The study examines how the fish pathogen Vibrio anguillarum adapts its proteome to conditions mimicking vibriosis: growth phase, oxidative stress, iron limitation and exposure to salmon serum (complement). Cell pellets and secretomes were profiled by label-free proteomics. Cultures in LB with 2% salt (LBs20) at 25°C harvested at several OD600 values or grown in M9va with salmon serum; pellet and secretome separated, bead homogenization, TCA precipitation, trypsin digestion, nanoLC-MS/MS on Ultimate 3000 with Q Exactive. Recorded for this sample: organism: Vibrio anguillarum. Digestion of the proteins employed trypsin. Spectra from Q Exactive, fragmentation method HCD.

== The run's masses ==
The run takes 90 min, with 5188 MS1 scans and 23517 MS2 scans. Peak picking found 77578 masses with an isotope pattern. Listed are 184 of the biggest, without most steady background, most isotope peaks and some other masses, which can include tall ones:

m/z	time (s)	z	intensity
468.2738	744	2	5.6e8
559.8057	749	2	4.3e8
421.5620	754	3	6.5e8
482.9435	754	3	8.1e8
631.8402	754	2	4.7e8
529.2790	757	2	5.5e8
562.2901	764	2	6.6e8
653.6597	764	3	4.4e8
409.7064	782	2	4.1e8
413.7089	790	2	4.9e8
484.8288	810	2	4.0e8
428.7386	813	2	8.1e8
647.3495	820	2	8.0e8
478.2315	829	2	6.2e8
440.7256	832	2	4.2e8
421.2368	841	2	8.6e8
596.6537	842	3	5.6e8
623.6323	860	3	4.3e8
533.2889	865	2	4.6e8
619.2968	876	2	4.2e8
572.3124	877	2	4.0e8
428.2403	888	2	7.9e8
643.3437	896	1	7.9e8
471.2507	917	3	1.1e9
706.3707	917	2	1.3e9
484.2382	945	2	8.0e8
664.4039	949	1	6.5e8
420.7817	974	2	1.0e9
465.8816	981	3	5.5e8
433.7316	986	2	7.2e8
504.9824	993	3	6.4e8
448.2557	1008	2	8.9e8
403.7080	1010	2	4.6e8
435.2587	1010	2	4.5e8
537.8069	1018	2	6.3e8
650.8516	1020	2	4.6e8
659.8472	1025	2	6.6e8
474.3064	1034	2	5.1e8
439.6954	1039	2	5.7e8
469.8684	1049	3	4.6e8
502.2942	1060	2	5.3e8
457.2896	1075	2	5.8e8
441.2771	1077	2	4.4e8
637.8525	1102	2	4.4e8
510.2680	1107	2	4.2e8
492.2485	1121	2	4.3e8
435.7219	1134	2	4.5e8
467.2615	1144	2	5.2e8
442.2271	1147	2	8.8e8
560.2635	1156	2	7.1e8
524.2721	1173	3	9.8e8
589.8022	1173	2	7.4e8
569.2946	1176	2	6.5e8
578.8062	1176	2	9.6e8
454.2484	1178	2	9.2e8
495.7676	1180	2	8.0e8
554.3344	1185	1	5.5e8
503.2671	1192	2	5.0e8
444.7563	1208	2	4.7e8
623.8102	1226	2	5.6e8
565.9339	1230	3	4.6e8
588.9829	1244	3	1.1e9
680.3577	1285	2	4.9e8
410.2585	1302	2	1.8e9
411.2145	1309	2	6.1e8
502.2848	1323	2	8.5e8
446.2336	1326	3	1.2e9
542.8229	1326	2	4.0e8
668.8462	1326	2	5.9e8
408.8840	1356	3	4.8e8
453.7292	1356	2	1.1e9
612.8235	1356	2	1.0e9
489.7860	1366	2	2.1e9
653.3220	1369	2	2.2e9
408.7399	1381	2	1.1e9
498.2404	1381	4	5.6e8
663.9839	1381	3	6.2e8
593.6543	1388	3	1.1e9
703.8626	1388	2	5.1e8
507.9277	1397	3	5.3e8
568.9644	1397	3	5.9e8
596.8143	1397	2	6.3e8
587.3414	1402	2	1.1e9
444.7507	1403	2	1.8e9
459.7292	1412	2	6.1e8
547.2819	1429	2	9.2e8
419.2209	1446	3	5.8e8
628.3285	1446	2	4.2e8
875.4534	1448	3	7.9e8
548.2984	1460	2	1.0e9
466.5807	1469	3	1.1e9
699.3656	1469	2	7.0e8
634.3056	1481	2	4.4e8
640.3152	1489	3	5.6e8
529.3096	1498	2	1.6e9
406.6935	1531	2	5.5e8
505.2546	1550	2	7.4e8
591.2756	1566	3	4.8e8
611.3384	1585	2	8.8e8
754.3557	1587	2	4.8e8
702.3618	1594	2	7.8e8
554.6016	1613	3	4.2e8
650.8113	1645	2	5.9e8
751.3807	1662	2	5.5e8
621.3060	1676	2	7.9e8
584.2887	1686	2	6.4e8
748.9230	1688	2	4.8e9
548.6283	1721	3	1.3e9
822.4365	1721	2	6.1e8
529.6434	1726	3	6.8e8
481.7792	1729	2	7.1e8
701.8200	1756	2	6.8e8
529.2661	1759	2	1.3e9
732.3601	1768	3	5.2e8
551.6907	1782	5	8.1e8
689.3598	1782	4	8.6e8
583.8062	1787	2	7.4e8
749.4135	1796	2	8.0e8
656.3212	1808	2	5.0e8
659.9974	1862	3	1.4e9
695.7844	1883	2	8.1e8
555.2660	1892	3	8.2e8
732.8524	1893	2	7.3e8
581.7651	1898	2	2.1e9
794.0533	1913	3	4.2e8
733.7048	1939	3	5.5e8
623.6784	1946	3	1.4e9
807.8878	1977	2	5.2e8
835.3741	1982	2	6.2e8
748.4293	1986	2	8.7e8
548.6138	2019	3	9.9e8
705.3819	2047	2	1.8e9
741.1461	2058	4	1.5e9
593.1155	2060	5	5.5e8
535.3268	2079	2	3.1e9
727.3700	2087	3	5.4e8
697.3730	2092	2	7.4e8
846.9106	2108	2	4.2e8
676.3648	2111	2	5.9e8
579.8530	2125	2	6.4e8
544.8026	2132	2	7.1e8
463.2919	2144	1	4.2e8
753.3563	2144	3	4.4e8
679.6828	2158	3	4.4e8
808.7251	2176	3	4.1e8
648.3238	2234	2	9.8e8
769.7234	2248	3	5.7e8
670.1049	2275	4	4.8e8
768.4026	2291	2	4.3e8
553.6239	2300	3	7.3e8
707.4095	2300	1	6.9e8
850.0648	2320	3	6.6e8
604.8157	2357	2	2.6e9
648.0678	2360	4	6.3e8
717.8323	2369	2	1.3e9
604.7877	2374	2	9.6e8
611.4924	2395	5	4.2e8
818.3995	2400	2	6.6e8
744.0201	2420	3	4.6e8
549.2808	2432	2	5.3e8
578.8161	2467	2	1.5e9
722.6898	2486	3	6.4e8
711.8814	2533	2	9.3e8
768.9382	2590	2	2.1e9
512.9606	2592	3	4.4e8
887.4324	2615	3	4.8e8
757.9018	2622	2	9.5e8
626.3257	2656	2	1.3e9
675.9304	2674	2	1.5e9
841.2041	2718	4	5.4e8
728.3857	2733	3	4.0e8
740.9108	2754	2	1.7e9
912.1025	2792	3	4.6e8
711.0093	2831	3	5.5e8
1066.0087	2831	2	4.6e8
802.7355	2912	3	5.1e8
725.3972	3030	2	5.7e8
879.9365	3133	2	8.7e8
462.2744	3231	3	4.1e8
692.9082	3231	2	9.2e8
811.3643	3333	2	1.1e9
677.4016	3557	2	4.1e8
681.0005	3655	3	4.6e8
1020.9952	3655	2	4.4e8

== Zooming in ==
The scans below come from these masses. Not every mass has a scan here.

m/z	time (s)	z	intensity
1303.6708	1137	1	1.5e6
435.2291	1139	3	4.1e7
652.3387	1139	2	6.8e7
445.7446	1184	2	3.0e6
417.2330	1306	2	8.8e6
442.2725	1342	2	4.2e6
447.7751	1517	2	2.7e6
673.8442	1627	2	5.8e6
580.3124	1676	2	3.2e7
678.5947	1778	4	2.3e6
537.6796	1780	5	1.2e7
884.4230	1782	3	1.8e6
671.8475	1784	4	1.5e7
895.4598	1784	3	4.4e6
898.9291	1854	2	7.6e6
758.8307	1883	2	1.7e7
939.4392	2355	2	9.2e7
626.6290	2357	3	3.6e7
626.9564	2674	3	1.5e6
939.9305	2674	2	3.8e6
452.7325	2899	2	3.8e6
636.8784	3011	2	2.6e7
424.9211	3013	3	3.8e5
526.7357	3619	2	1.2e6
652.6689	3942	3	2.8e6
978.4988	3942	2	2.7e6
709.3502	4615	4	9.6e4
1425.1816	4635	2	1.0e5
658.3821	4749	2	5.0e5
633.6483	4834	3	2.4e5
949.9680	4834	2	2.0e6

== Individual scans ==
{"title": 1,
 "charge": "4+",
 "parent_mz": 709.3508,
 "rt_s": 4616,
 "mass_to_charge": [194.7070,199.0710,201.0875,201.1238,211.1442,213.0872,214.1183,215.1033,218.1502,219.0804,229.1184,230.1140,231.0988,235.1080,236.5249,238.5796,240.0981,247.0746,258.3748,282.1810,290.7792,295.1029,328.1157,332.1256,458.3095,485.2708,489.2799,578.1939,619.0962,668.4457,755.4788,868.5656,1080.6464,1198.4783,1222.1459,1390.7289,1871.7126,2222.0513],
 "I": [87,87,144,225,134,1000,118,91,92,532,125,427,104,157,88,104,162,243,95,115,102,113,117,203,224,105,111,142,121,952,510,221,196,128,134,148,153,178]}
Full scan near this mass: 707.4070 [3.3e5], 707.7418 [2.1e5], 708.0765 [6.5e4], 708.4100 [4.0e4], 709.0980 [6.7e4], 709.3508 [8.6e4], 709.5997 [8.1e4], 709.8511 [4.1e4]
Peak labels:
ion	m/z
y4	458.3095
y6	668.4457
y7	755.4788
y8	868.5656
y10	1080.6464
b2	247.0746
b5-H2O	578.1939
a2	219.0804
internal-PLA	282.1810
Leading candidate: DMDSFISAVEQAEESNPDLSPLALVR as its M+1 isotope
Probability: 0.55

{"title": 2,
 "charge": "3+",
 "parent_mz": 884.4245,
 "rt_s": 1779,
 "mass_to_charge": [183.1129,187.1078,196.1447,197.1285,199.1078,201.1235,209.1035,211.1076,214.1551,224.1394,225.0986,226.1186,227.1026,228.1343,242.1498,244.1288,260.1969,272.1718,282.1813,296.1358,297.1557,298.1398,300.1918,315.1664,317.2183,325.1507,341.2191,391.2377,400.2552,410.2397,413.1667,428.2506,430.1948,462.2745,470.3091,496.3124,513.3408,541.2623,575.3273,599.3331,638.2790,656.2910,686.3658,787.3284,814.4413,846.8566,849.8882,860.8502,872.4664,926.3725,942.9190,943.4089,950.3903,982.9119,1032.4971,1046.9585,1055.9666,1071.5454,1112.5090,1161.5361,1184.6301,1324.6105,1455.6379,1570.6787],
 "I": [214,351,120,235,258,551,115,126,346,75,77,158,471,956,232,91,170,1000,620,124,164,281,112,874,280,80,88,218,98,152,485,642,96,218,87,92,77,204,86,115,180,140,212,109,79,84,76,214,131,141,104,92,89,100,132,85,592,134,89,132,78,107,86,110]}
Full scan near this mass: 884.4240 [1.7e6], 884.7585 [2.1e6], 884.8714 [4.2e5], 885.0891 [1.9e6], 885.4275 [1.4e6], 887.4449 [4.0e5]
Peak labels:
ion	m/z
y2	260.1969
y3	391.2377
y4	462.2745
y5	599.3331
y6	686.3658
y8	872.4664
y9	1032.4971
y10	1161.5361
y11	1324.6105
y12	1455.6379
y13	1570.6787
y14++	849.8882
y16++	942.9190
y18++	1055.9666
y19++	1112.5090
b2	201.1235
b3	300.1918
b4	428.2506
y18-H2O++	1046.9585
b2-H2O	183.1129
b3-H2O	282.1813
b4-H2O	410.2397
a4	400.2552
internal-SHA	296.1358
internal-SVQ-H2O	297.1557
internal-PEA	298.1398
internal-SVQ	315.1664
internal-VQI	341.2191
internal-PEAD	413.1667
internal-ADKD	430.1948
internal-PEADK	541.2623
internal-PEADKD	656.2910
Leading candidate: ISVQIPEADKDMYEC(cam)SVSHAMLK
Probability: 0.99

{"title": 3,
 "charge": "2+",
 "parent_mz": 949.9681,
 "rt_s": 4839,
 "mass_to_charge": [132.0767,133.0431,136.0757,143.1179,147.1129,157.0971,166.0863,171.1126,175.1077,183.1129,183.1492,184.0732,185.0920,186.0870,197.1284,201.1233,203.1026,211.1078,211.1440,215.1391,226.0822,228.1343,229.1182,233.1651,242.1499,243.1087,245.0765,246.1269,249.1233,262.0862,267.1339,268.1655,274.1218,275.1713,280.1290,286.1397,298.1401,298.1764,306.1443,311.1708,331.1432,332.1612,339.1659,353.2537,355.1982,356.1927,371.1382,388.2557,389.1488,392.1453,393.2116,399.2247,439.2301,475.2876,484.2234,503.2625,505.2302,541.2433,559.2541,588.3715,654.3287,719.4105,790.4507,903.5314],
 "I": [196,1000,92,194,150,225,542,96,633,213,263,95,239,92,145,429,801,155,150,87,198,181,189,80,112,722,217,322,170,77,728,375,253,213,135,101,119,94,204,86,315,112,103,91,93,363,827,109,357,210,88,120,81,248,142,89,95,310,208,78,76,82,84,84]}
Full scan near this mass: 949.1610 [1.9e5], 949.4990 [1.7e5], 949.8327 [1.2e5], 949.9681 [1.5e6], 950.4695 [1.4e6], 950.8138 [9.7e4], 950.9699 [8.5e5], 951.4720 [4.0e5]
Peak labels:
ion	m/z
y1	166.0863
y2	267.1339
b2	229.1182
b3	389.1488
b5	559.2541
y2-H2O	249.1233
b2-H2O	211.1078
b3-H2O	371.1382
b4-H2O	484.2234
b5-H2O	541.2433
b6-H2O	654.3287
a2	201.1233
internal-GID	286.1397
internal-C(cam)LG	331.1432
internal-INQ	356.1927
internal-DEF	392.1453
internal-LGID	399.2247
internal-FINQ	503.2625
internal-IDEF	505.2302
imm. C(cam)	133.0431
Leading candidate: EVC(cam)LGIDEFINQITTF
Probability: 0.90

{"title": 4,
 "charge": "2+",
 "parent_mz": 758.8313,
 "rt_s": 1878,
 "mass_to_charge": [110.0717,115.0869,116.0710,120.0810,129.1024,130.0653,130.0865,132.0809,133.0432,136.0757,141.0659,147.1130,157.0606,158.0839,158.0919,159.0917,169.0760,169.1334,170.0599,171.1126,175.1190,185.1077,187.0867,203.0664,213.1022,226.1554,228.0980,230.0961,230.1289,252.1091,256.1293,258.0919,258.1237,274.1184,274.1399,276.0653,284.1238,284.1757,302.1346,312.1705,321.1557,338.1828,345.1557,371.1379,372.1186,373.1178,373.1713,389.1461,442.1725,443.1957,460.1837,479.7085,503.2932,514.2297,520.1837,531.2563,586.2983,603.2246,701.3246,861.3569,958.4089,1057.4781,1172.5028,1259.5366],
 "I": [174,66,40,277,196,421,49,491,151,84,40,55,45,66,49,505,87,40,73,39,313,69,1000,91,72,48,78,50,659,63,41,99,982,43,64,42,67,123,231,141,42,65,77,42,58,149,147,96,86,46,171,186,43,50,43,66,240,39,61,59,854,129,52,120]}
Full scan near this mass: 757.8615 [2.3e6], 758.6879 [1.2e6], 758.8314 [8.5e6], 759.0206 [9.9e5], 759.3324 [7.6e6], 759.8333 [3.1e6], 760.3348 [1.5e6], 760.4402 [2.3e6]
Peak labels:
ion	m/z
y1	175.1190
y2	338.1828
y4	586.2983
y5	701.3246
y6	861.3569
y7	958.4089
y7++	479.7085
y8	1057.4781
y9	1172.5028
y10	1259.5366
b2	258.1237
b3	345.1557
b4	460.1837
y1-NH3	158.0919
y2-NH3	321.1557
b4-H2O	442.1725
a2	230.1289
internal-SD	203.0664
internal-PC(cam)-CO	230.0961
internal-PC(cam)	258.0919
internal-WS	274.1184
internal-C(cam)D	276.0653
internal-SDV-H2O	284.1238
internal-SDV	302.1346
internal-WSD-H2O	371.1379
internal-PC(cam)D	373.1178
internal-WSD	389.1461
internal-PC(cam)DF	520.1837
imm. F	120.0810
imm. C(cam)	133.0432
imm. Y	136.0757
imm. W	159.0917
Leading candidate: AWSDVPC(cam)DFTYR
Probability: 0.99

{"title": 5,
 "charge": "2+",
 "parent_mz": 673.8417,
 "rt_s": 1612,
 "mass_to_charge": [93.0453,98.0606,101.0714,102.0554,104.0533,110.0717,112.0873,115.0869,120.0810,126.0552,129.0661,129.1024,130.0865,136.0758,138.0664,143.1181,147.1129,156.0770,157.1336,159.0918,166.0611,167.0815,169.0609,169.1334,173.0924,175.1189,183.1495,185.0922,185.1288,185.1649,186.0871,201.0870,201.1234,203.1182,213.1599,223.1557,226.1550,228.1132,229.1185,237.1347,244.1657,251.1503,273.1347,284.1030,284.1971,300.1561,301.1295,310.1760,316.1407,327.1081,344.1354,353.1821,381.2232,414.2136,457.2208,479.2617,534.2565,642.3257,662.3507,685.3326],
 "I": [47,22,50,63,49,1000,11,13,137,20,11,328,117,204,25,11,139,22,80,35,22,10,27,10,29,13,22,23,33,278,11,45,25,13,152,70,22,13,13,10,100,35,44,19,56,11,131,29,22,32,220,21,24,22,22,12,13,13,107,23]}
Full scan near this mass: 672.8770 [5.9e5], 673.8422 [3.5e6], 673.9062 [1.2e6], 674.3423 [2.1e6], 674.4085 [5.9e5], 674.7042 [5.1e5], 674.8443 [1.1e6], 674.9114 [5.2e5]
Peak labels:
ion	m/z
y1	147.1129
y2	310.1760
y6	662.3507
b2	344.1354
b3	457.2208
b5	685.3326
y1-H2O	129.1024
y1-NH3	130.0865
a2	316.1407
internal-PS-H2O	167.0815
internal-PS	185.0922
internal-LD-CO	201.1234
internal-HI-CO	223.1557
internal-LD	229.1185
internal-HI	251.1503
internal-PPSA	353.1821
internal-HILD	479.2617
imm. H	110.0717
imm. Y	136.0758
Leading candidate: (carb)-YHILDPPSAYK
Probability: 0.80

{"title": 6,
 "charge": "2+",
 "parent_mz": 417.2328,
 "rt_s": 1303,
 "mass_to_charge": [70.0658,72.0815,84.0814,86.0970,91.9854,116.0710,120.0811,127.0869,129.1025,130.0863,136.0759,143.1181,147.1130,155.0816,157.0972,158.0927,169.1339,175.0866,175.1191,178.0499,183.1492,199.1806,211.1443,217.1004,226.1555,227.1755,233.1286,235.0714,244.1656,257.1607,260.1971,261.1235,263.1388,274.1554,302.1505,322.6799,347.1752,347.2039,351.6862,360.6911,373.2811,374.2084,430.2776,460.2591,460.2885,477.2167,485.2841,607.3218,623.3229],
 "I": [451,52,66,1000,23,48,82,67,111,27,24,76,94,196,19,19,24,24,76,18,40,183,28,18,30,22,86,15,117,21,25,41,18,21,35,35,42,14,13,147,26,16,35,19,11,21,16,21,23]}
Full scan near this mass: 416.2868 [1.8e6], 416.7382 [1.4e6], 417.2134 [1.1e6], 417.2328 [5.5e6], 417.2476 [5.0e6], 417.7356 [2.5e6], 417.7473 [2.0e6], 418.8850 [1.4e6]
Peak labels:
ion	m/z
y1	147.1130
y2	244.1656
y3	347.1752
y4	460.2591
y5	623.3229
y6++	360.6911
b2	211.1443
b3	374.2084
y1-H2O	129.1025
y1-NH3	130.0863
y2-H2O	226.1555
a2	183.1492
internal-LC	217.1004
internal-PY-CO	233.1286
internal-PY	261.1235
internal-PYLC	477.2167
imm. P	70.0658
imm. K-NH3	84.0814
imm. L/I	86.0970
imm. Y	136.0759
Leading candidate: LPYLCPK
Probability: 0.99

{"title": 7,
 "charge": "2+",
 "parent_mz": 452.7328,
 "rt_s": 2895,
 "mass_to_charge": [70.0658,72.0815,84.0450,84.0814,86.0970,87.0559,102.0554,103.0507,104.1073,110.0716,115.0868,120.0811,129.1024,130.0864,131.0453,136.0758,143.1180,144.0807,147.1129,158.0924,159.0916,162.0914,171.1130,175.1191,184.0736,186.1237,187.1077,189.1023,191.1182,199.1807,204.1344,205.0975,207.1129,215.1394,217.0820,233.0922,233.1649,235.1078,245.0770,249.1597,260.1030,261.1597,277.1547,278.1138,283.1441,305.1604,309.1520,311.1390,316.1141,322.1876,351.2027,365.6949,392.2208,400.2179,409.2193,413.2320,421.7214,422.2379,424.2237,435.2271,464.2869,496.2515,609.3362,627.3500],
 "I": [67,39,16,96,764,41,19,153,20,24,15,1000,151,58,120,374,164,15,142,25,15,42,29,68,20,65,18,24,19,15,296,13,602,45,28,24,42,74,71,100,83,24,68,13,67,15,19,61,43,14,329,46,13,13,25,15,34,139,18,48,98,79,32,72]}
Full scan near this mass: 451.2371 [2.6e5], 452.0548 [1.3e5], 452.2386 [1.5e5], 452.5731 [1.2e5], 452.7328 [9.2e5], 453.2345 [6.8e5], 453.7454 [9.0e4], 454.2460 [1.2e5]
Peak labels: nothing assigned
Leading candidate: unidentified

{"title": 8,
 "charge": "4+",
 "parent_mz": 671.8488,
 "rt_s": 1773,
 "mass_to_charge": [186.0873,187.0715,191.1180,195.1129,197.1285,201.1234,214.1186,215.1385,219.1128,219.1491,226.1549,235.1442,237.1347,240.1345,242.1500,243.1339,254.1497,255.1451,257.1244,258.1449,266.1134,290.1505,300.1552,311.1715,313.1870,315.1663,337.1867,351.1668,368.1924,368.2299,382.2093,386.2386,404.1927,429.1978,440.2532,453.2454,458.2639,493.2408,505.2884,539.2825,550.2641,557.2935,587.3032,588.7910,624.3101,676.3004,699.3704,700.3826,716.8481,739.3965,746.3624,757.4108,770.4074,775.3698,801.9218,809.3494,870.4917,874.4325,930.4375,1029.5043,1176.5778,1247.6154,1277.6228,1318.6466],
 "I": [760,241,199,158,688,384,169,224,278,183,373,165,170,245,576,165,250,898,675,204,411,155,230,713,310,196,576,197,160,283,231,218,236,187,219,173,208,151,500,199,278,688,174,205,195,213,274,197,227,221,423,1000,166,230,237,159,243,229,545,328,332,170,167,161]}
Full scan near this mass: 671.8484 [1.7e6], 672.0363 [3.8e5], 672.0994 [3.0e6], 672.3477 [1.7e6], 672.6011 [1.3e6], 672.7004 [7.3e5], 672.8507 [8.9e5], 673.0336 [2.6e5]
Peak labels:
ion	m/z
y2	255.1451
y3	368.2299
y4	505.2884
y6	699.3704
y7	770.4074
y8	930.4375
y9	1029.5043
y10	1176.5778
y10++	588.7910
y11	1247.6154
y11++	624.3101
y12	1318.6466
y13++	716.8481
b2	201.1234
b4	458.2639
b5	587.3032
b6	700.3826
b7	757.4108
b8	870.4917
y2-H2O	237.1347
b4-H2O	440.2532
b7-H2O	739.3965
internal-GPV	254.1497
internal-NAA	257.1244
internal-AAF	290.1505
internal-ELG	300.1552
internal-PVN	311.1715
internal-GPVN	368.1924
internal-PVNA	382.2093
internal-NAAF	404.1927
internal-EELG	429.1978
internal-PVNAA	453.2454
Leading candidate: SLKEELGIEGPVNAAFVC(cam)AGHHIVH
Probability: 0.99

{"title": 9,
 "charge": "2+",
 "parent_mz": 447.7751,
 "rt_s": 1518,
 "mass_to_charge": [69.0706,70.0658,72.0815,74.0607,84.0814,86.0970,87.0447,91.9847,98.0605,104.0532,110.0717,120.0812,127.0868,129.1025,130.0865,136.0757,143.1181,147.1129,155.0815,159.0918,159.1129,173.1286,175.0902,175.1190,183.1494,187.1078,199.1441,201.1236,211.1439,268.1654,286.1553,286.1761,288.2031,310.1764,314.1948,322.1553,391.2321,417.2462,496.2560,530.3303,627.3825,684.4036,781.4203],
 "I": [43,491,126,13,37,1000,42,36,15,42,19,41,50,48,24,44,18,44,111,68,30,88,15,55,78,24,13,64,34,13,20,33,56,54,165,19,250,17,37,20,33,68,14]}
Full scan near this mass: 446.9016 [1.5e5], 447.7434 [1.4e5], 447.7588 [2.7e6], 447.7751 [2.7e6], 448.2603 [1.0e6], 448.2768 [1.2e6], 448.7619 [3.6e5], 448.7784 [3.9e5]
Peak labels:
ion	m/z
y1	175.1190
y2	288.2031
y3	417.2462
y4	530.3303
y5	627.3825
y5++	314.1948
y6	684.4036
y7++	391.2321
b2	211.1439
b3	268.1654
a2	183.1494
internal-PG-CO	127.0868
internal-PG	155.0815
imm. P	70.0658
imm. L/I	86.0970
Leading candidate: LPGPLELR
Probability: 0.99

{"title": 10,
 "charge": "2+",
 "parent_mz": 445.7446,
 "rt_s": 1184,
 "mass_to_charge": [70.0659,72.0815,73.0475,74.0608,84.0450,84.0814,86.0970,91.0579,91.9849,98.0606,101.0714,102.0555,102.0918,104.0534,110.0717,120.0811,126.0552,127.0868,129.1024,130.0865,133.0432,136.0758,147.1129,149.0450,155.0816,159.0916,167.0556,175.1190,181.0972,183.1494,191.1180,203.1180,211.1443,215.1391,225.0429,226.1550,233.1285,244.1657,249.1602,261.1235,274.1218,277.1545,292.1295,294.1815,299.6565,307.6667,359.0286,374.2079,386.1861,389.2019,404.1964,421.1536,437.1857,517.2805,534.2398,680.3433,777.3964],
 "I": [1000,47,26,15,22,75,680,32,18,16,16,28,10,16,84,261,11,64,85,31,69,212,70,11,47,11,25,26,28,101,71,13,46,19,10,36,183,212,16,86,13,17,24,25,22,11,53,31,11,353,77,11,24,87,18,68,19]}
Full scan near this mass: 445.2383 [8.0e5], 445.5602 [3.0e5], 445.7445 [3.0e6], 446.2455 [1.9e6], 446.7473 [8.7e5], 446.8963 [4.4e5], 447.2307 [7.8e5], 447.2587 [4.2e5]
Relative to scan 6, the neutral mass is about 57.02 Da heavier. Recurring here: that scan's b2, b3, y1 and y2. Moved by the same mass, divided by the ion's charge: scan 6's y3 to 404.1964, y4 to 517.2805, y5 to 680.3433, y6++ to 389.2019.
Peak labels:
ion	m/z
y1	147.1129
y2	244.1657
y3	404.1964
y4	517.2805
y5	680.3433
y6	777.3964
y6++	389.2019
b2	211.1443
b3	374.2079
y1-H2O	129.1024
y1-NH3	130.0865
y2-H2O	226.1550
y3-H2O	386.1861
a2	183.1494
internal-PY-CO	233.1285
internal-YL-CO	249.1602
internal-PY	261.1235
internal-LC(cam)	274.1218
internal-YL	277.1545
internal-YLC(cam)	437.1857
internal-PYLC(cam)	534.2398
imm. P	70.0659
imm. K-NH3	84.0814
imm. L/I	86.0970
imm. C(cam)	133.0432
imm. Y	136.0758
Leading candidate: LPYLC(cam)PK
Probability: 0.99

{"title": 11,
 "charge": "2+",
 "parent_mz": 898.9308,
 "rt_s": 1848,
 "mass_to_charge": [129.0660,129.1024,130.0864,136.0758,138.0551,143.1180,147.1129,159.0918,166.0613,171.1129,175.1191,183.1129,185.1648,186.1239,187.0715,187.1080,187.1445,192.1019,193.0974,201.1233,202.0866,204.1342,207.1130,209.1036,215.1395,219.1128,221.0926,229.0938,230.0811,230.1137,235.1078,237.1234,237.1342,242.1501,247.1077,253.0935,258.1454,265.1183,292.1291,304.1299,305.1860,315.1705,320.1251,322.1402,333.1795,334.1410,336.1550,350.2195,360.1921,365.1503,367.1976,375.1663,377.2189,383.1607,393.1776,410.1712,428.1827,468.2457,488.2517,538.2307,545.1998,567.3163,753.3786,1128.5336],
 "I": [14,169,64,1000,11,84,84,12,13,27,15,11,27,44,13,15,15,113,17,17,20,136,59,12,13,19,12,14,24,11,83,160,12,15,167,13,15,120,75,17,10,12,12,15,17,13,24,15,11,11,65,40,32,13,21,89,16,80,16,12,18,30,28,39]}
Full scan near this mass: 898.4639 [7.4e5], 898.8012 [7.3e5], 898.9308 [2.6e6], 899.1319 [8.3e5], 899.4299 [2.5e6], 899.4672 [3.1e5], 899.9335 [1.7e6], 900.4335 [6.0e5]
Peak labels:
ion	m/z
y1	147.1129
y2	204.1342
y3	367.1976
y4	468.2457
y5	567.3163
y7	753.3786
y11	1128.5336
b2	265.1183
b3	428.1827
y1-H2O	129.1024
y1-NH3	130.0864
y2-H2O	186.1239
y2-NH3	187.1080
b2-H2O	247.1077
b3-H2O	410.1712
b5-H2O	538.2307
a2	237.1234
internal-AG	129.0660
internal-GI-CO	143.1180
internal-GI	171.1129
internal-VT-H2O	183.1129
internal-GE	187.0715
internal-YG-CO	193.0974
internal-VT	201.1233
internal-YA-CO	207.1130
internal-YG	221.0926
internal-GGN	229.0938
internal-YA	235.1078
internal-AGI	242.1501
internal-YAG	292.1291
internal-TYG-H2O	304.1299
internal-TYG	322.1402
internal-FGE	334.1410
internal-TYA	336.1550
internal-TYAG	393.1776
imm. Y	136.0758
Leading candidate: YTYAGIGGNFGEVTYGK
Probability: 0.99

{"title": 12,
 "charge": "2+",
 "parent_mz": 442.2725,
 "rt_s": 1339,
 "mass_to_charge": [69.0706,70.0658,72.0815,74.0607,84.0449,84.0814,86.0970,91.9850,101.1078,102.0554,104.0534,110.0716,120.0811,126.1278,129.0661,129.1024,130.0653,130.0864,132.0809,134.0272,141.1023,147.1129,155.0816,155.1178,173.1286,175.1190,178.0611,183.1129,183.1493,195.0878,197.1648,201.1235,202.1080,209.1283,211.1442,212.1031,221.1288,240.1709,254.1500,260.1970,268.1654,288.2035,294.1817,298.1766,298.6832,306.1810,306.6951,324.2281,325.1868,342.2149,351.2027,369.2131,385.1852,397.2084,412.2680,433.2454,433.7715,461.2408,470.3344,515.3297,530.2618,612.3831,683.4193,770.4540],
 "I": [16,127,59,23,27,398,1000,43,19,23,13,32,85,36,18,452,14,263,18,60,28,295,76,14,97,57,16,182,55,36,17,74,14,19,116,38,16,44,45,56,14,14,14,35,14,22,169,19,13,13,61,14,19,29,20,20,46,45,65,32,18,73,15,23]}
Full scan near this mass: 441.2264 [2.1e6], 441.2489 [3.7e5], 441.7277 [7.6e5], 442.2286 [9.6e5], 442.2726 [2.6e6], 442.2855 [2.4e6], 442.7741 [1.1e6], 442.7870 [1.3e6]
Peak labels:
ion	m/z
y1	175.1190
y2	288.2035
y4	515.3297
y5	612.3831
y5++	306.6951
y6	683.4193
y6++	342.2149
y7	770.4540
b2	201.1235
b4	369.2131
b2-H2O	183.1129
b3-H2O	254.1500
b4-H2O	351.2027
a2	173.1286
internal-PN	212.1031
internal-PNL	325.1868
imm. P	70.0658
imm. L/I	86.0970
Leading candidate: LSAPNLLR
Probability: 0.98

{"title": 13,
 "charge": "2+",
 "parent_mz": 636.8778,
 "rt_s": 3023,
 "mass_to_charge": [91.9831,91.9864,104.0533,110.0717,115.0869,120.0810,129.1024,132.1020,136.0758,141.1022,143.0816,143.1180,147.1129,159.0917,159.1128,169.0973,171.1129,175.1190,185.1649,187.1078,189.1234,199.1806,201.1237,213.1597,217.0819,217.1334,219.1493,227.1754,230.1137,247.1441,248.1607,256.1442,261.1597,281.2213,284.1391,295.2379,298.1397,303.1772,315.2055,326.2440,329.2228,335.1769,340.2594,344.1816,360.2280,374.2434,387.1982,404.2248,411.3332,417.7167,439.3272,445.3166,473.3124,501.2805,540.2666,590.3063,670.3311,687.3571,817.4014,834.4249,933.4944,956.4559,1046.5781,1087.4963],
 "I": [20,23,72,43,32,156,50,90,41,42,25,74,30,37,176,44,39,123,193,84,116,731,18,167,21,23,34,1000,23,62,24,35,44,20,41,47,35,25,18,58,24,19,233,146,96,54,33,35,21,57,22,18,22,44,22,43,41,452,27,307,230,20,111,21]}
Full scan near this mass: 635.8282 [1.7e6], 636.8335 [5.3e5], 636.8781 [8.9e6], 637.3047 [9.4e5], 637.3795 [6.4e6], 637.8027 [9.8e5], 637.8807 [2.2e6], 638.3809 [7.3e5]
Peak labels:
ion	m/z
y1	175.1190
y2	303.1772
y3	404.2248
y4	590.3063
y5	687.3571
y5++	344.1816
y6	834.4249
y6++	417.7167
y7	933.4944
y8	1046.5781
b2	227.1754
b3	340.2594
b4	439.3272
y3-NH3	387.1982
y5-NH3	670.3311
y5-H2O++	335.1769
y6-NH3	817.4014
a2	199.1806
a4	411.3332
internal-IV-CO	185.1649
internal-IV	213.1597
internal-VF-CO	219.1493
internal-TQ	230.1137
internal-VF	247.1441
internal-PW-CO	256.1442
internal-PW	284.1391
internal-LIV	326.2440
internal-IVF	360.2280
internal-LIVF	473.3124
imm. F	120.0810
imm. W	159.0917
Leading candidate: LLIVFPWTQR
Probability: 0.99

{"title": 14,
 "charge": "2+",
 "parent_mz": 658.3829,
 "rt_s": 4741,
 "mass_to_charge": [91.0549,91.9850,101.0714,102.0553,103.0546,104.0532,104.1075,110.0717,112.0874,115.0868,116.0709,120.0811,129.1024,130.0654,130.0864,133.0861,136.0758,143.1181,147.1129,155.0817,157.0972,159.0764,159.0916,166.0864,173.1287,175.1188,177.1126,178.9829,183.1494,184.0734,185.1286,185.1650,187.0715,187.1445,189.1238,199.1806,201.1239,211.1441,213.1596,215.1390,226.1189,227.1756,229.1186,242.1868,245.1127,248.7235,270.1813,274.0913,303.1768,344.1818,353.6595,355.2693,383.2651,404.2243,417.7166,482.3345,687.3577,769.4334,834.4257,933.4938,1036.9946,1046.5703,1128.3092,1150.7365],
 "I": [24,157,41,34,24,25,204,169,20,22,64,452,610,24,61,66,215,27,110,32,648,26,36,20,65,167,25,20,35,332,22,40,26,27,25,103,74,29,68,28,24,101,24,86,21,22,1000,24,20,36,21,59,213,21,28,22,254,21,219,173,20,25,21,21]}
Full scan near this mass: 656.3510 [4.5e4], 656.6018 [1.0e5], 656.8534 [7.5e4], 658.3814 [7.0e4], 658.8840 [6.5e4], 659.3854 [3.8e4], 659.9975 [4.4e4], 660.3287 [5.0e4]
Against scan 13, this peptide measures about 43.01 Da heavier. The peaks in common include that scan's y2, y3, y5, y5++, y6, y6++, y7 and y8. Shifted by that mass: that scan's b2 to 270.1813, b3 to 383.2651, b4 to 482.3345.
Peak labels:
ion	m/z
y1	175.1188
y2	303.1768
y3	404.2243
y5	687.3577
y5++	344.1818
y6	834.4257
y6++	417.7166
y7	933.4938
y8	1046.5703
b1	157.0972
b2	270.1813
b3	383.2651
b4	482.3345
a1	129.1024
a2	242.1868
a3	355.2693
internal-IV-CO	185.1650
internal-LI-CO	199.1806
internal-IV	213.1596
internal-LI	227.1756
imm. Q	101.0714
imm. R-NH3	112.0874
imm. F	120.0811
imm. W	159.0916
Leading candidate: (carb)-LLIVFPWTQR
Probability: 0.90

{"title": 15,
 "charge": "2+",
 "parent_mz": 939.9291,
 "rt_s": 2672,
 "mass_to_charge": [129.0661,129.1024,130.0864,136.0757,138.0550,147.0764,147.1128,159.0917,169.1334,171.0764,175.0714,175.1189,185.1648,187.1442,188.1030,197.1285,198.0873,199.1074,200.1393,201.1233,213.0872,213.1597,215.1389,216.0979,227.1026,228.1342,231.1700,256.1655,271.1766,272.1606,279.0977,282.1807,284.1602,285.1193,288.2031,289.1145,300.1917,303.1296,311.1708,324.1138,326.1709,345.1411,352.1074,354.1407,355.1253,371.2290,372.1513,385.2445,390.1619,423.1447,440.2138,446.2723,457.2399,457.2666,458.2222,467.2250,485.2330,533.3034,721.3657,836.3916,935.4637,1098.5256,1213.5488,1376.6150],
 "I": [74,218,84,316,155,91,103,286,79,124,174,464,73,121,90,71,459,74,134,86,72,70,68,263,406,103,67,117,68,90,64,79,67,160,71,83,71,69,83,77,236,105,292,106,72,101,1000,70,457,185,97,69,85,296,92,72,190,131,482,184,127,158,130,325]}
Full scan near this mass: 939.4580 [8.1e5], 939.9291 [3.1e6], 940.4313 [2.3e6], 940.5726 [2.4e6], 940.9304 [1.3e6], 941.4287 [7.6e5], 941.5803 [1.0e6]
Peak labels:
ion	m/z
y1	175.1189
y2	288.2031
y4	446.2723
y5	533.3034
y7	721.3657
y8	836.3916
y9	935.4637
y10	1098.5256
y11	1213.5488
y12	1376.6150
b2	175.0714
b3	289.1145
b4	390.1619
y2-NH3	271.1766
b4-H2O	372.1513
b5-H2O	485.2330
a2	147.0764
internal-TI-CO	187.1442
internal-NT-CO	188.1030
internal-TI-H2O	197.1285
internal-NT-H2O	198.0873
internal-TI	215.1389
internal-NT	216.0979
internal-SAL	272.1606
internal-YN(deam)	279.0977
internal-SNT-H2O	285.1193
internal-SNT	303.1296
imm. Y	136.0757
Leading candidate: SSNTIYN(deam)YVDGMSSALR
Probability: 0.99

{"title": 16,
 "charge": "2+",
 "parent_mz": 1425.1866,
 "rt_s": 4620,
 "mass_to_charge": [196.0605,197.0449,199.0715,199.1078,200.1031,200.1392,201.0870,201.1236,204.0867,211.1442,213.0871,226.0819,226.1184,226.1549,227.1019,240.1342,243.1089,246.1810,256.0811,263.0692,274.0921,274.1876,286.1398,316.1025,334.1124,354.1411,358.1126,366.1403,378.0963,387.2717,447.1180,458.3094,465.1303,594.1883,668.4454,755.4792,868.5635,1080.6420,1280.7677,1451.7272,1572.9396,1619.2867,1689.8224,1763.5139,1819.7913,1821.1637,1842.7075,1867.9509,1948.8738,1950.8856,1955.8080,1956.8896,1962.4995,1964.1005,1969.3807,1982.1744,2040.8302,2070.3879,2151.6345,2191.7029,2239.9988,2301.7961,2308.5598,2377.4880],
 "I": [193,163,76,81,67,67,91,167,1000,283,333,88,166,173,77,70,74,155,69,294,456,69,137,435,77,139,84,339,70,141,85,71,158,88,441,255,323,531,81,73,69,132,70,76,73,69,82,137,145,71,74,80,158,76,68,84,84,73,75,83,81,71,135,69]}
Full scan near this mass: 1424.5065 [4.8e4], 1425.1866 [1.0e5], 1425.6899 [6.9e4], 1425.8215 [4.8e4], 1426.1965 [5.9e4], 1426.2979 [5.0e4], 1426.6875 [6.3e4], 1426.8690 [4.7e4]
Peak labels:
ion	m/z
y2	274.1876
y3	387.2717
y4	458.3094
y6	668.4454
y7	755.4792
y8	868.5635
y10	1080.6420
y17	1867.9509
b2	263.0692
b3	378.0963
b4	465.1303
b2-CH4SO	199.0715
b4-H2O	447.1180
b5-H2O	594.1883
Leading candidate: DM(ox)DSFISAVEQAEESNPDLSPLALVR
Probability: 0.90

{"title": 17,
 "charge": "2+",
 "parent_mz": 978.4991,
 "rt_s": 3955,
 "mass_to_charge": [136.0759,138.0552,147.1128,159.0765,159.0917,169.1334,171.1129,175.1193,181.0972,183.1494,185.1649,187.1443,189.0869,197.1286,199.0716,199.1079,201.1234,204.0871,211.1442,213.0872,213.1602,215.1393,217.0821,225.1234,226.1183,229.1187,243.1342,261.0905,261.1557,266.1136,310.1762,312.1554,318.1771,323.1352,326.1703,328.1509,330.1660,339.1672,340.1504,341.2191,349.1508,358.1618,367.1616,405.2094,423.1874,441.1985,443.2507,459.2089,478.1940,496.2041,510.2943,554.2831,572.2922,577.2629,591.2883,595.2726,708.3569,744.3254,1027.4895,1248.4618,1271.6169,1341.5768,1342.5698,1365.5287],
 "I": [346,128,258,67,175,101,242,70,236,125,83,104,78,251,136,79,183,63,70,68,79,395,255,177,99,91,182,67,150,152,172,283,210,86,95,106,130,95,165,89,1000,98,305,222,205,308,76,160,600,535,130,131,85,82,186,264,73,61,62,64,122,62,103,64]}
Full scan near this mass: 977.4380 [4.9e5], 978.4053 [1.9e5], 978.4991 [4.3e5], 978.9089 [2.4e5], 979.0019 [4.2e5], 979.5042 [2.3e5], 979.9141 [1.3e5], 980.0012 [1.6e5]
Peak labels:
ion	m/z
y1	147.1128
y2	310.1762
y4	510.2943
y11	1271.6169
b2	243.1342
b3	358.1618
b4	459.2089
b5	572.2922
b2-H2O	225.1234
b3-H2O	340.1504
b4-H2O	441.1985
b5-H2O	554.2831
a2	215.1393
a3	330.1660
internal-LDTL	443.2507
imm. Y	136.0759
Leading candidate: ELDTLITDTMAELTVYK
Probability: 0.99

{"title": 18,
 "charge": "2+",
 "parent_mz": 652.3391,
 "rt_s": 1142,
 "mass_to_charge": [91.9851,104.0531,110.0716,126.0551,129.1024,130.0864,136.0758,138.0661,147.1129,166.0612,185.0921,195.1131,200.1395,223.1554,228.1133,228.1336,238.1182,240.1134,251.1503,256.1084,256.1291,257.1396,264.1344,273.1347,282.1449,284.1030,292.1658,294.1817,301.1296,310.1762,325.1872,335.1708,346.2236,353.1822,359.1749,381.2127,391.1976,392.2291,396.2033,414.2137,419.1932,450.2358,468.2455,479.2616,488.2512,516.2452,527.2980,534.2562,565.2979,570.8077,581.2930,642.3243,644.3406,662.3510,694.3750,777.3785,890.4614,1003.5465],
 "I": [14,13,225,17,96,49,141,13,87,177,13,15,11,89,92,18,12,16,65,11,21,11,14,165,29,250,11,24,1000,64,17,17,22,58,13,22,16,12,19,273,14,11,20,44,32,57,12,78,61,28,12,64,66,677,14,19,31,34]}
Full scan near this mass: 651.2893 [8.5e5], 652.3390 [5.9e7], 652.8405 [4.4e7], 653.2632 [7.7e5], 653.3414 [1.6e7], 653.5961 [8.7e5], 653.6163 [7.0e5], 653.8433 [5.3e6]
Peak labels:
ion	m/z
y1	147.1129
y2	310.1762
y3	381.2127
y4	468.2455
y5	565.2979
y6	662.3510
y7	777.3785
y8	890.4614
y9	1003.5465
y10++	570.8077
b2	301.1296
b3	414.2137
b4	527.2980
b5	642.3243
y1-H2O	129.1024
y1-NH3	130.0864
y2-H2O	292.1658
y4-H2O	450.2358
y6-H2O	644.3406
b3-H2O	396.2033
a2	273.1347
internal-PS	185.0921
internal-PP	195.1131
internal-HI-CO	223.1554
internal-PSA-H2O	238.1182
internal-HI	251.1503
internal-PSA	256.1291
internal-PPS-H2O	264.1344
internal-PPS	282.1449
internal-PPSA	353.1822
internal-PSAY	419.1932
internal-HILD	479.2616
internal-PPSAY	516.2452
imm. H	110.0716
imm. Y	136.0758
Leading candidate: YHILDPPSAYK
Probability: 0.99

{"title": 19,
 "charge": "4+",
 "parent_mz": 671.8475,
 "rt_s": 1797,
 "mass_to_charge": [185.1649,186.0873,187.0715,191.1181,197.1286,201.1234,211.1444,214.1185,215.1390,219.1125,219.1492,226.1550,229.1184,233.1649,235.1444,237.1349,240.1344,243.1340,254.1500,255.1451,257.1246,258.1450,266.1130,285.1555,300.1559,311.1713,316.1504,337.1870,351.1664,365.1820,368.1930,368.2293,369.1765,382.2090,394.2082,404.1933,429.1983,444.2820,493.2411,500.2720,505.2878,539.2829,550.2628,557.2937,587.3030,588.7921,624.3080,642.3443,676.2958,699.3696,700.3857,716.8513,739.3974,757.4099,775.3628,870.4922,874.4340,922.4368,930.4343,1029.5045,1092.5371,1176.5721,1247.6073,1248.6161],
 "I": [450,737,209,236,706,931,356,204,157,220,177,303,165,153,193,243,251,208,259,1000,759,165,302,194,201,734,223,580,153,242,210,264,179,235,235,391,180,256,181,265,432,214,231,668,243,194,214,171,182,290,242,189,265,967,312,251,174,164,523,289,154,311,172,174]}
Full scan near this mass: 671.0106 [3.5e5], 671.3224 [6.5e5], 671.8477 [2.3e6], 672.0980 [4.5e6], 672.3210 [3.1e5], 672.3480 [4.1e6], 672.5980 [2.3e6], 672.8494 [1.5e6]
Same precursor as scan 8 and at about the same time. Recurring here: scan 8's y6, y8, y9, y10, y10++, y11, y11++ and y13++.
Peak labels:
ion	m/z
y2	255.1451
y3	368.2293
y4	505.2878
y5	642.3443
y6	699.3696
y8	930.4343
y9	1029.5045
y10	1176.5721
y10++	588.7921
y11	1247.6073
y11++	624.3080
y13++	716.8513
b2	201.1234
b5	587.3030
b6	700.3857
b7	757.4099
b8	870.4922
b9++	500.2720
y2-H2O	237.1349
b7-H2O	739.3974
internal-GPV	254.1500
internal-NAA	257.1246
internal-VNA	285.1555
internal-ELG	300.1559
internal-PVN	311.1713
internal-GPVN	368.1930
internal-PVNA	382.2090
internal-NAAF	404.1933
internal-EELG	429.1983
y11 iso1	1248.6161
Leading candidate: SLKEELGIEGPVNAAFVC(cam)AGHHIVH
Probability: 0.99

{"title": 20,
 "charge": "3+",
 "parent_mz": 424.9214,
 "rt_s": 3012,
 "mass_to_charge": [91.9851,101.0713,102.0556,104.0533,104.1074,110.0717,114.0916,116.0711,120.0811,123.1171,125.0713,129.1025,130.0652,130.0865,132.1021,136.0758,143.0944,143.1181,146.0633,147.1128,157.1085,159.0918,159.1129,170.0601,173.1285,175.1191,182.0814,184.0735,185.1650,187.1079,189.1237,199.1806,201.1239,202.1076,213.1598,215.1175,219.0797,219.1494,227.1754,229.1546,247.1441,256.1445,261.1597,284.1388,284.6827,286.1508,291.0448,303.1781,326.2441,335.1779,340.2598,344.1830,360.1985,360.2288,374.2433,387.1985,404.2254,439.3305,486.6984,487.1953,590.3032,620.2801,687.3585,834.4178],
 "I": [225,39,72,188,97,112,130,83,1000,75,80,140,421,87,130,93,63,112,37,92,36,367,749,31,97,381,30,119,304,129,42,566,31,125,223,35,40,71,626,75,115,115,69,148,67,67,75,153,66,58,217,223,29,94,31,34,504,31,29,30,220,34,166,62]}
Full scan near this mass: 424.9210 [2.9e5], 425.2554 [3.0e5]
The same neutral mass as scan 13, in a different charge state and at about the same time. Recurring here: scan 13's b3, b4, y1, y2, y3, y4, y5 and y5++.
Peak labels:
ion	m/z
y1	175.1191
y2	303.1781
y3	404.2254
y4	590.3032
y5	687.3585
y5++	344.1830
b2	227.1754
b3	340.2598
b4	439.3305
y1-H2O	157.1085
y2-NH3	286.1508
y3-NH3	387.1985
y5-H2O++	335.1779
a2	199.1806
internal-IV-CO	185.1650
internal-IV	213.1598
internal-VF-CO	219.1494
internal-VF	247.1441
internal-PW-CO	256.1445
internal-PW	284.1388
internal-LIV	326.2441
internal-IVF	360.2288
imm. Q	101.0713
imm. F	120.0811
imm. W	159.0918
Leading candidate: LLIVFPWTQR
Probability: 0.99

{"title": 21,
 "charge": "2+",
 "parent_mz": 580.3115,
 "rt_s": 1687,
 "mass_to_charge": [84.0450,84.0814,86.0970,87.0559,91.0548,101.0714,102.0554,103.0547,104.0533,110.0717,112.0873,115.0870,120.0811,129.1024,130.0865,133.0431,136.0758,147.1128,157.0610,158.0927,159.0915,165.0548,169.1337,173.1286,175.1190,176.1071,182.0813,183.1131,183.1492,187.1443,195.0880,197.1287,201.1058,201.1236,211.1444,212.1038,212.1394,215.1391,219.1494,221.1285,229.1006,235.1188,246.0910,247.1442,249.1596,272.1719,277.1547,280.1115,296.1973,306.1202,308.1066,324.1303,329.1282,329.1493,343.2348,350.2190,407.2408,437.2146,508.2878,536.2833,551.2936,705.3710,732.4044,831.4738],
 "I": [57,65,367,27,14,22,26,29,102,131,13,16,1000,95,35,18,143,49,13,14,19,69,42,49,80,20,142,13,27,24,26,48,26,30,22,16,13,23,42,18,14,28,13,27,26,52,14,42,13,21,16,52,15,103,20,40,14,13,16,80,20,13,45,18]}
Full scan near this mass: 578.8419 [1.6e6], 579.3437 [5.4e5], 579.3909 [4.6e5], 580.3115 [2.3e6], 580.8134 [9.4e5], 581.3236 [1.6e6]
Peak labels:
ion	m/z
y1	182.0813
y2	329.1493
b3	350.2190
b4	407.2408
b5	536.2833
b7	732.4044
b8	831.4738
a5	508.2878
internal-PV-CO	169.1337
internal-HG	195.0880
internal-PV	197.1287
internal-VF-CO	219.1494
internal-VF	247.1442
internal-PVV	296.1973
internal-HGE-H2O	306.1202
internal-HGE	324.1303
internal-LHGE	437.2146
imm. E-H2O	84.0450
imm. L/I	86.0970
imm. E	102.0554
imm. H	110.0717
imm. F	120.0811
imm. Y	136.0758
Leading candidate: VLHGEPVVFY
Probability: 0.80

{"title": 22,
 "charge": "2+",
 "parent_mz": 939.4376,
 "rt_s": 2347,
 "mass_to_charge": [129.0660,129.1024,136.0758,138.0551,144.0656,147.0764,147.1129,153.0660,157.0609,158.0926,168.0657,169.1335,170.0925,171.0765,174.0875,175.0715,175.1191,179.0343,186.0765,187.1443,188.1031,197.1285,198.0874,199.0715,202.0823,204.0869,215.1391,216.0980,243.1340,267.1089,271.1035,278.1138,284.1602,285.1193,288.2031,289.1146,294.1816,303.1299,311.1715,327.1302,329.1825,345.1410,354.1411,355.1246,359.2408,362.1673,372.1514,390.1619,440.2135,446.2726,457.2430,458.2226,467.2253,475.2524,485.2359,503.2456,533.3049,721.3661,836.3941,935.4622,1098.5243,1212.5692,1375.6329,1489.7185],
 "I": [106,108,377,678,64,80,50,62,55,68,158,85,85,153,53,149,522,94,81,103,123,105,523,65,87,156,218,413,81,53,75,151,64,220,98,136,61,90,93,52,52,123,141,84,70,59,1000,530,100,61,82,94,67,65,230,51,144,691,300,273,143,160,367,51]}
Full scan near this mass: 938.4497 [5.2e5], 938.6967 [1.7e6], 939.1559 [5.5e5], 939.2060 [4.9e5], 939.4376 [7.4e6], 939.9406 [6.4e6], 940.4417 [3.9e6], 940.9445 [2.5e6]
Relative to scan 15, this peptide measures about 0.98 Da lighter. The peaks in common include scan 15's y1, y2, y4, y5, y7, y8, y9 and y10. Moved by the same mass: that scan's y11 to 1212.5692, y12 to 1375.6329.
Peak labels:
ion	m/z
y1	175.1191
y2	288.2031
y3	359.2408
y4	446.2726
y5	533.3049
y7	721.3661
y8	836.3941
y9	935.4622
y10	1098.5243
y11	1212.5692
y12	1375.6329
b2	175.0715
b3	289.1146
b4	390.1619
b5	503.2456
y1-NH3	158.0926
b2-H2O	157.0609
b3-H2O	271.1035
b4-H2O	372.1514
b5-H2O	485.2359
a2	147.0764
a4	362.1673
a5	475.2524
internal-SN-CO	174.0875
internal-TI-CO	187.1443
internal-NT-CO	188.1031
internal-TI-H2O	197.1285
internal-NT-H2O	198.0874
internal-SN	202.0823
internal-TI	215.1391
internal-NT	216.0980
internal-YN	278.1138
internal-SNT-H2O	285.1193
internal-SNT	303.1299
internal-NTI-H2O	311.1715
internal-NTI	329.1825
imm. Y	136.0758
Leading candidate: SSNTIYNYVDGMSSALR
Probability: 0.99

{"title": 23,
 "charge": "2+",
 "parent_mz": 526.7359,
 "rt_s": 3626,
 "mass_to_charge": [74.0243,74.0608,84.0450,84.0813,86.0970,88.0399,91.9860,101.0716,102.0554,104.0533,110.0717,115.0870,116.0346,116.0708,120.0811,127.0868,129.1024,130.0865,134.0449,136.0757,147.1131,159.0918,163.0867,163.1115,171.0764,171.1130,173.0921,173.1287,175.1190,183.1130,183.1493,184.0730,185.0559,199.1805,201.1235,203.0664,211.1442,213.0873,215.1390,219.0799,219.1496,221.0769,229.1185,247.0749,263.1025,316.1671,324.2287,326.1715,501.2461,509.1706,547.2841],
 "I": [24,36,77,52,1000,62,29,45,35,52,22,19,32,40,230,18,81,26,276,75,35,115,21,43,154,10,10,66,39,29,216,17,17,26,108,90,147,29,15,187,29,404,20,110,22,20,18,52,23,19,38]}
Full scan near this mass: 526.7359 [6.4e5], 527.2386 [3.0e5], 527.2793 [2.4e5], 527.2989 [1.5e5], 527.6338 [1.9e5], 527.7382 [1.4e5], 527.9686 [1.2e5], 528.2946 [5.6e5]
Peak labels:
ion	m/z
y1	134.0449
y2	221.0769
b2	247.0749
b4	509.1706
y1-H2O	116.0346
y2-H2O	203.0664
a1	88.0399
a2	219.0799
internal-IS-CO	173.1287
internal-IS-H2O	183.1130
internal-PI-CO	183.1493
internal-IS	201.1235
internal-PI	211.1442
internal-DP	213.0873
internal-FD	263.1025
internal-PII	324.2287
internal-DPI	326.1715
imm. L/I	86.0970
imm. M	104.0533
imm. F	120.0811
Leading candidate: DMFDPIISD
Probability: 0.95

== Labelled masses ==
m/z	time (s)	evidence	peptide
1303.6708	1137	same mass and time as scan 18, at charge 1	YHILDPPSAYK
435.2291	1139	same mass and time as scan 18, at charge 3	YHILDPPSAYK
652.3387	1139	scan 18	YHILDPPSAYK
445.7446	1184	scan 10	LPYLC(cam)PK
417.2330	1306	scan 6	LPYLCPK
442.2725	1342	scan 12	LSAPNLLR
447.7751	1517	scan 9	LPGPLELR
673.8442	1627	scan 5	(carb)-YHILDPPSAYK (uncertain)
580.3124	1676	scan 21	VLHGEPVVFY (uncertain)
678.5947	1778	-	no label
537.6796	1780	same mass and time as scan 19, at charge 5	SLKEELGIEGPVNAAFVC(cam)AGHHIVH
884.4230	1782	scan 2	ISVQIPEADKDMYEC(cam)SVSHAMLK
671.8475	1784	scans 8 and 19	SLKEELGIEGPVNAAFVC(cam)AGHHIVH
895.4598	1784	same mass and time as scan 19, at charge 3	SLKEELGIEGPVNAAFVC(cam)AGHHIVH
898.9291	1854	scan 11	YTYAGIGGNFGEVTYGK
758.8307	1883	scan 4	AWSDVPC(cam)DFTYR
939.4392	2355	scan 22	SSNTIYNYVDGMSSALR
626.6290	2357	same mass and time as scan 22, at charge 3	SSNTIYNYVDGMSSALR
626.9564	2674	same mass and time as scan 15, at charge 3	SSNTIYN(deam)YVDGMSSALR
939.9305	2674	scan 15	SSNTIYN(deam)YVDGMSSALR
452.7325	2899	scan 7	no label
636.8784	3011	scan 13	LLIVFPWTQR
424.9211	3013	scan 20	LLIVFPWTQR
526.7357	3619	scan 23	DMFDPIISD
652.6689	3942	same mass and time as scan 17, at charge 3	ELDTLITDTMAELTVYK
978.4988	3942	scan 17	ELDTLITDTMAELTVYK
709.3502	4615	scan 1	DMDSFISAVEQAEESNPDLSPLALVR as its M+1 isotope (uncertain)
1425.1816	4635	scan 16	DM(ox)DSFISAVEQAEESNPDLSPLALVR
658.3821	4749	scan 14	(carb)-LLIVFPWTQR
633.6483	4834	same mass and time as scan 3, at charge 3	EVC(cam)LGIDEFINQITTF
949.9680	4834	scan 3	EVC(cam)LGIDEFINQITTF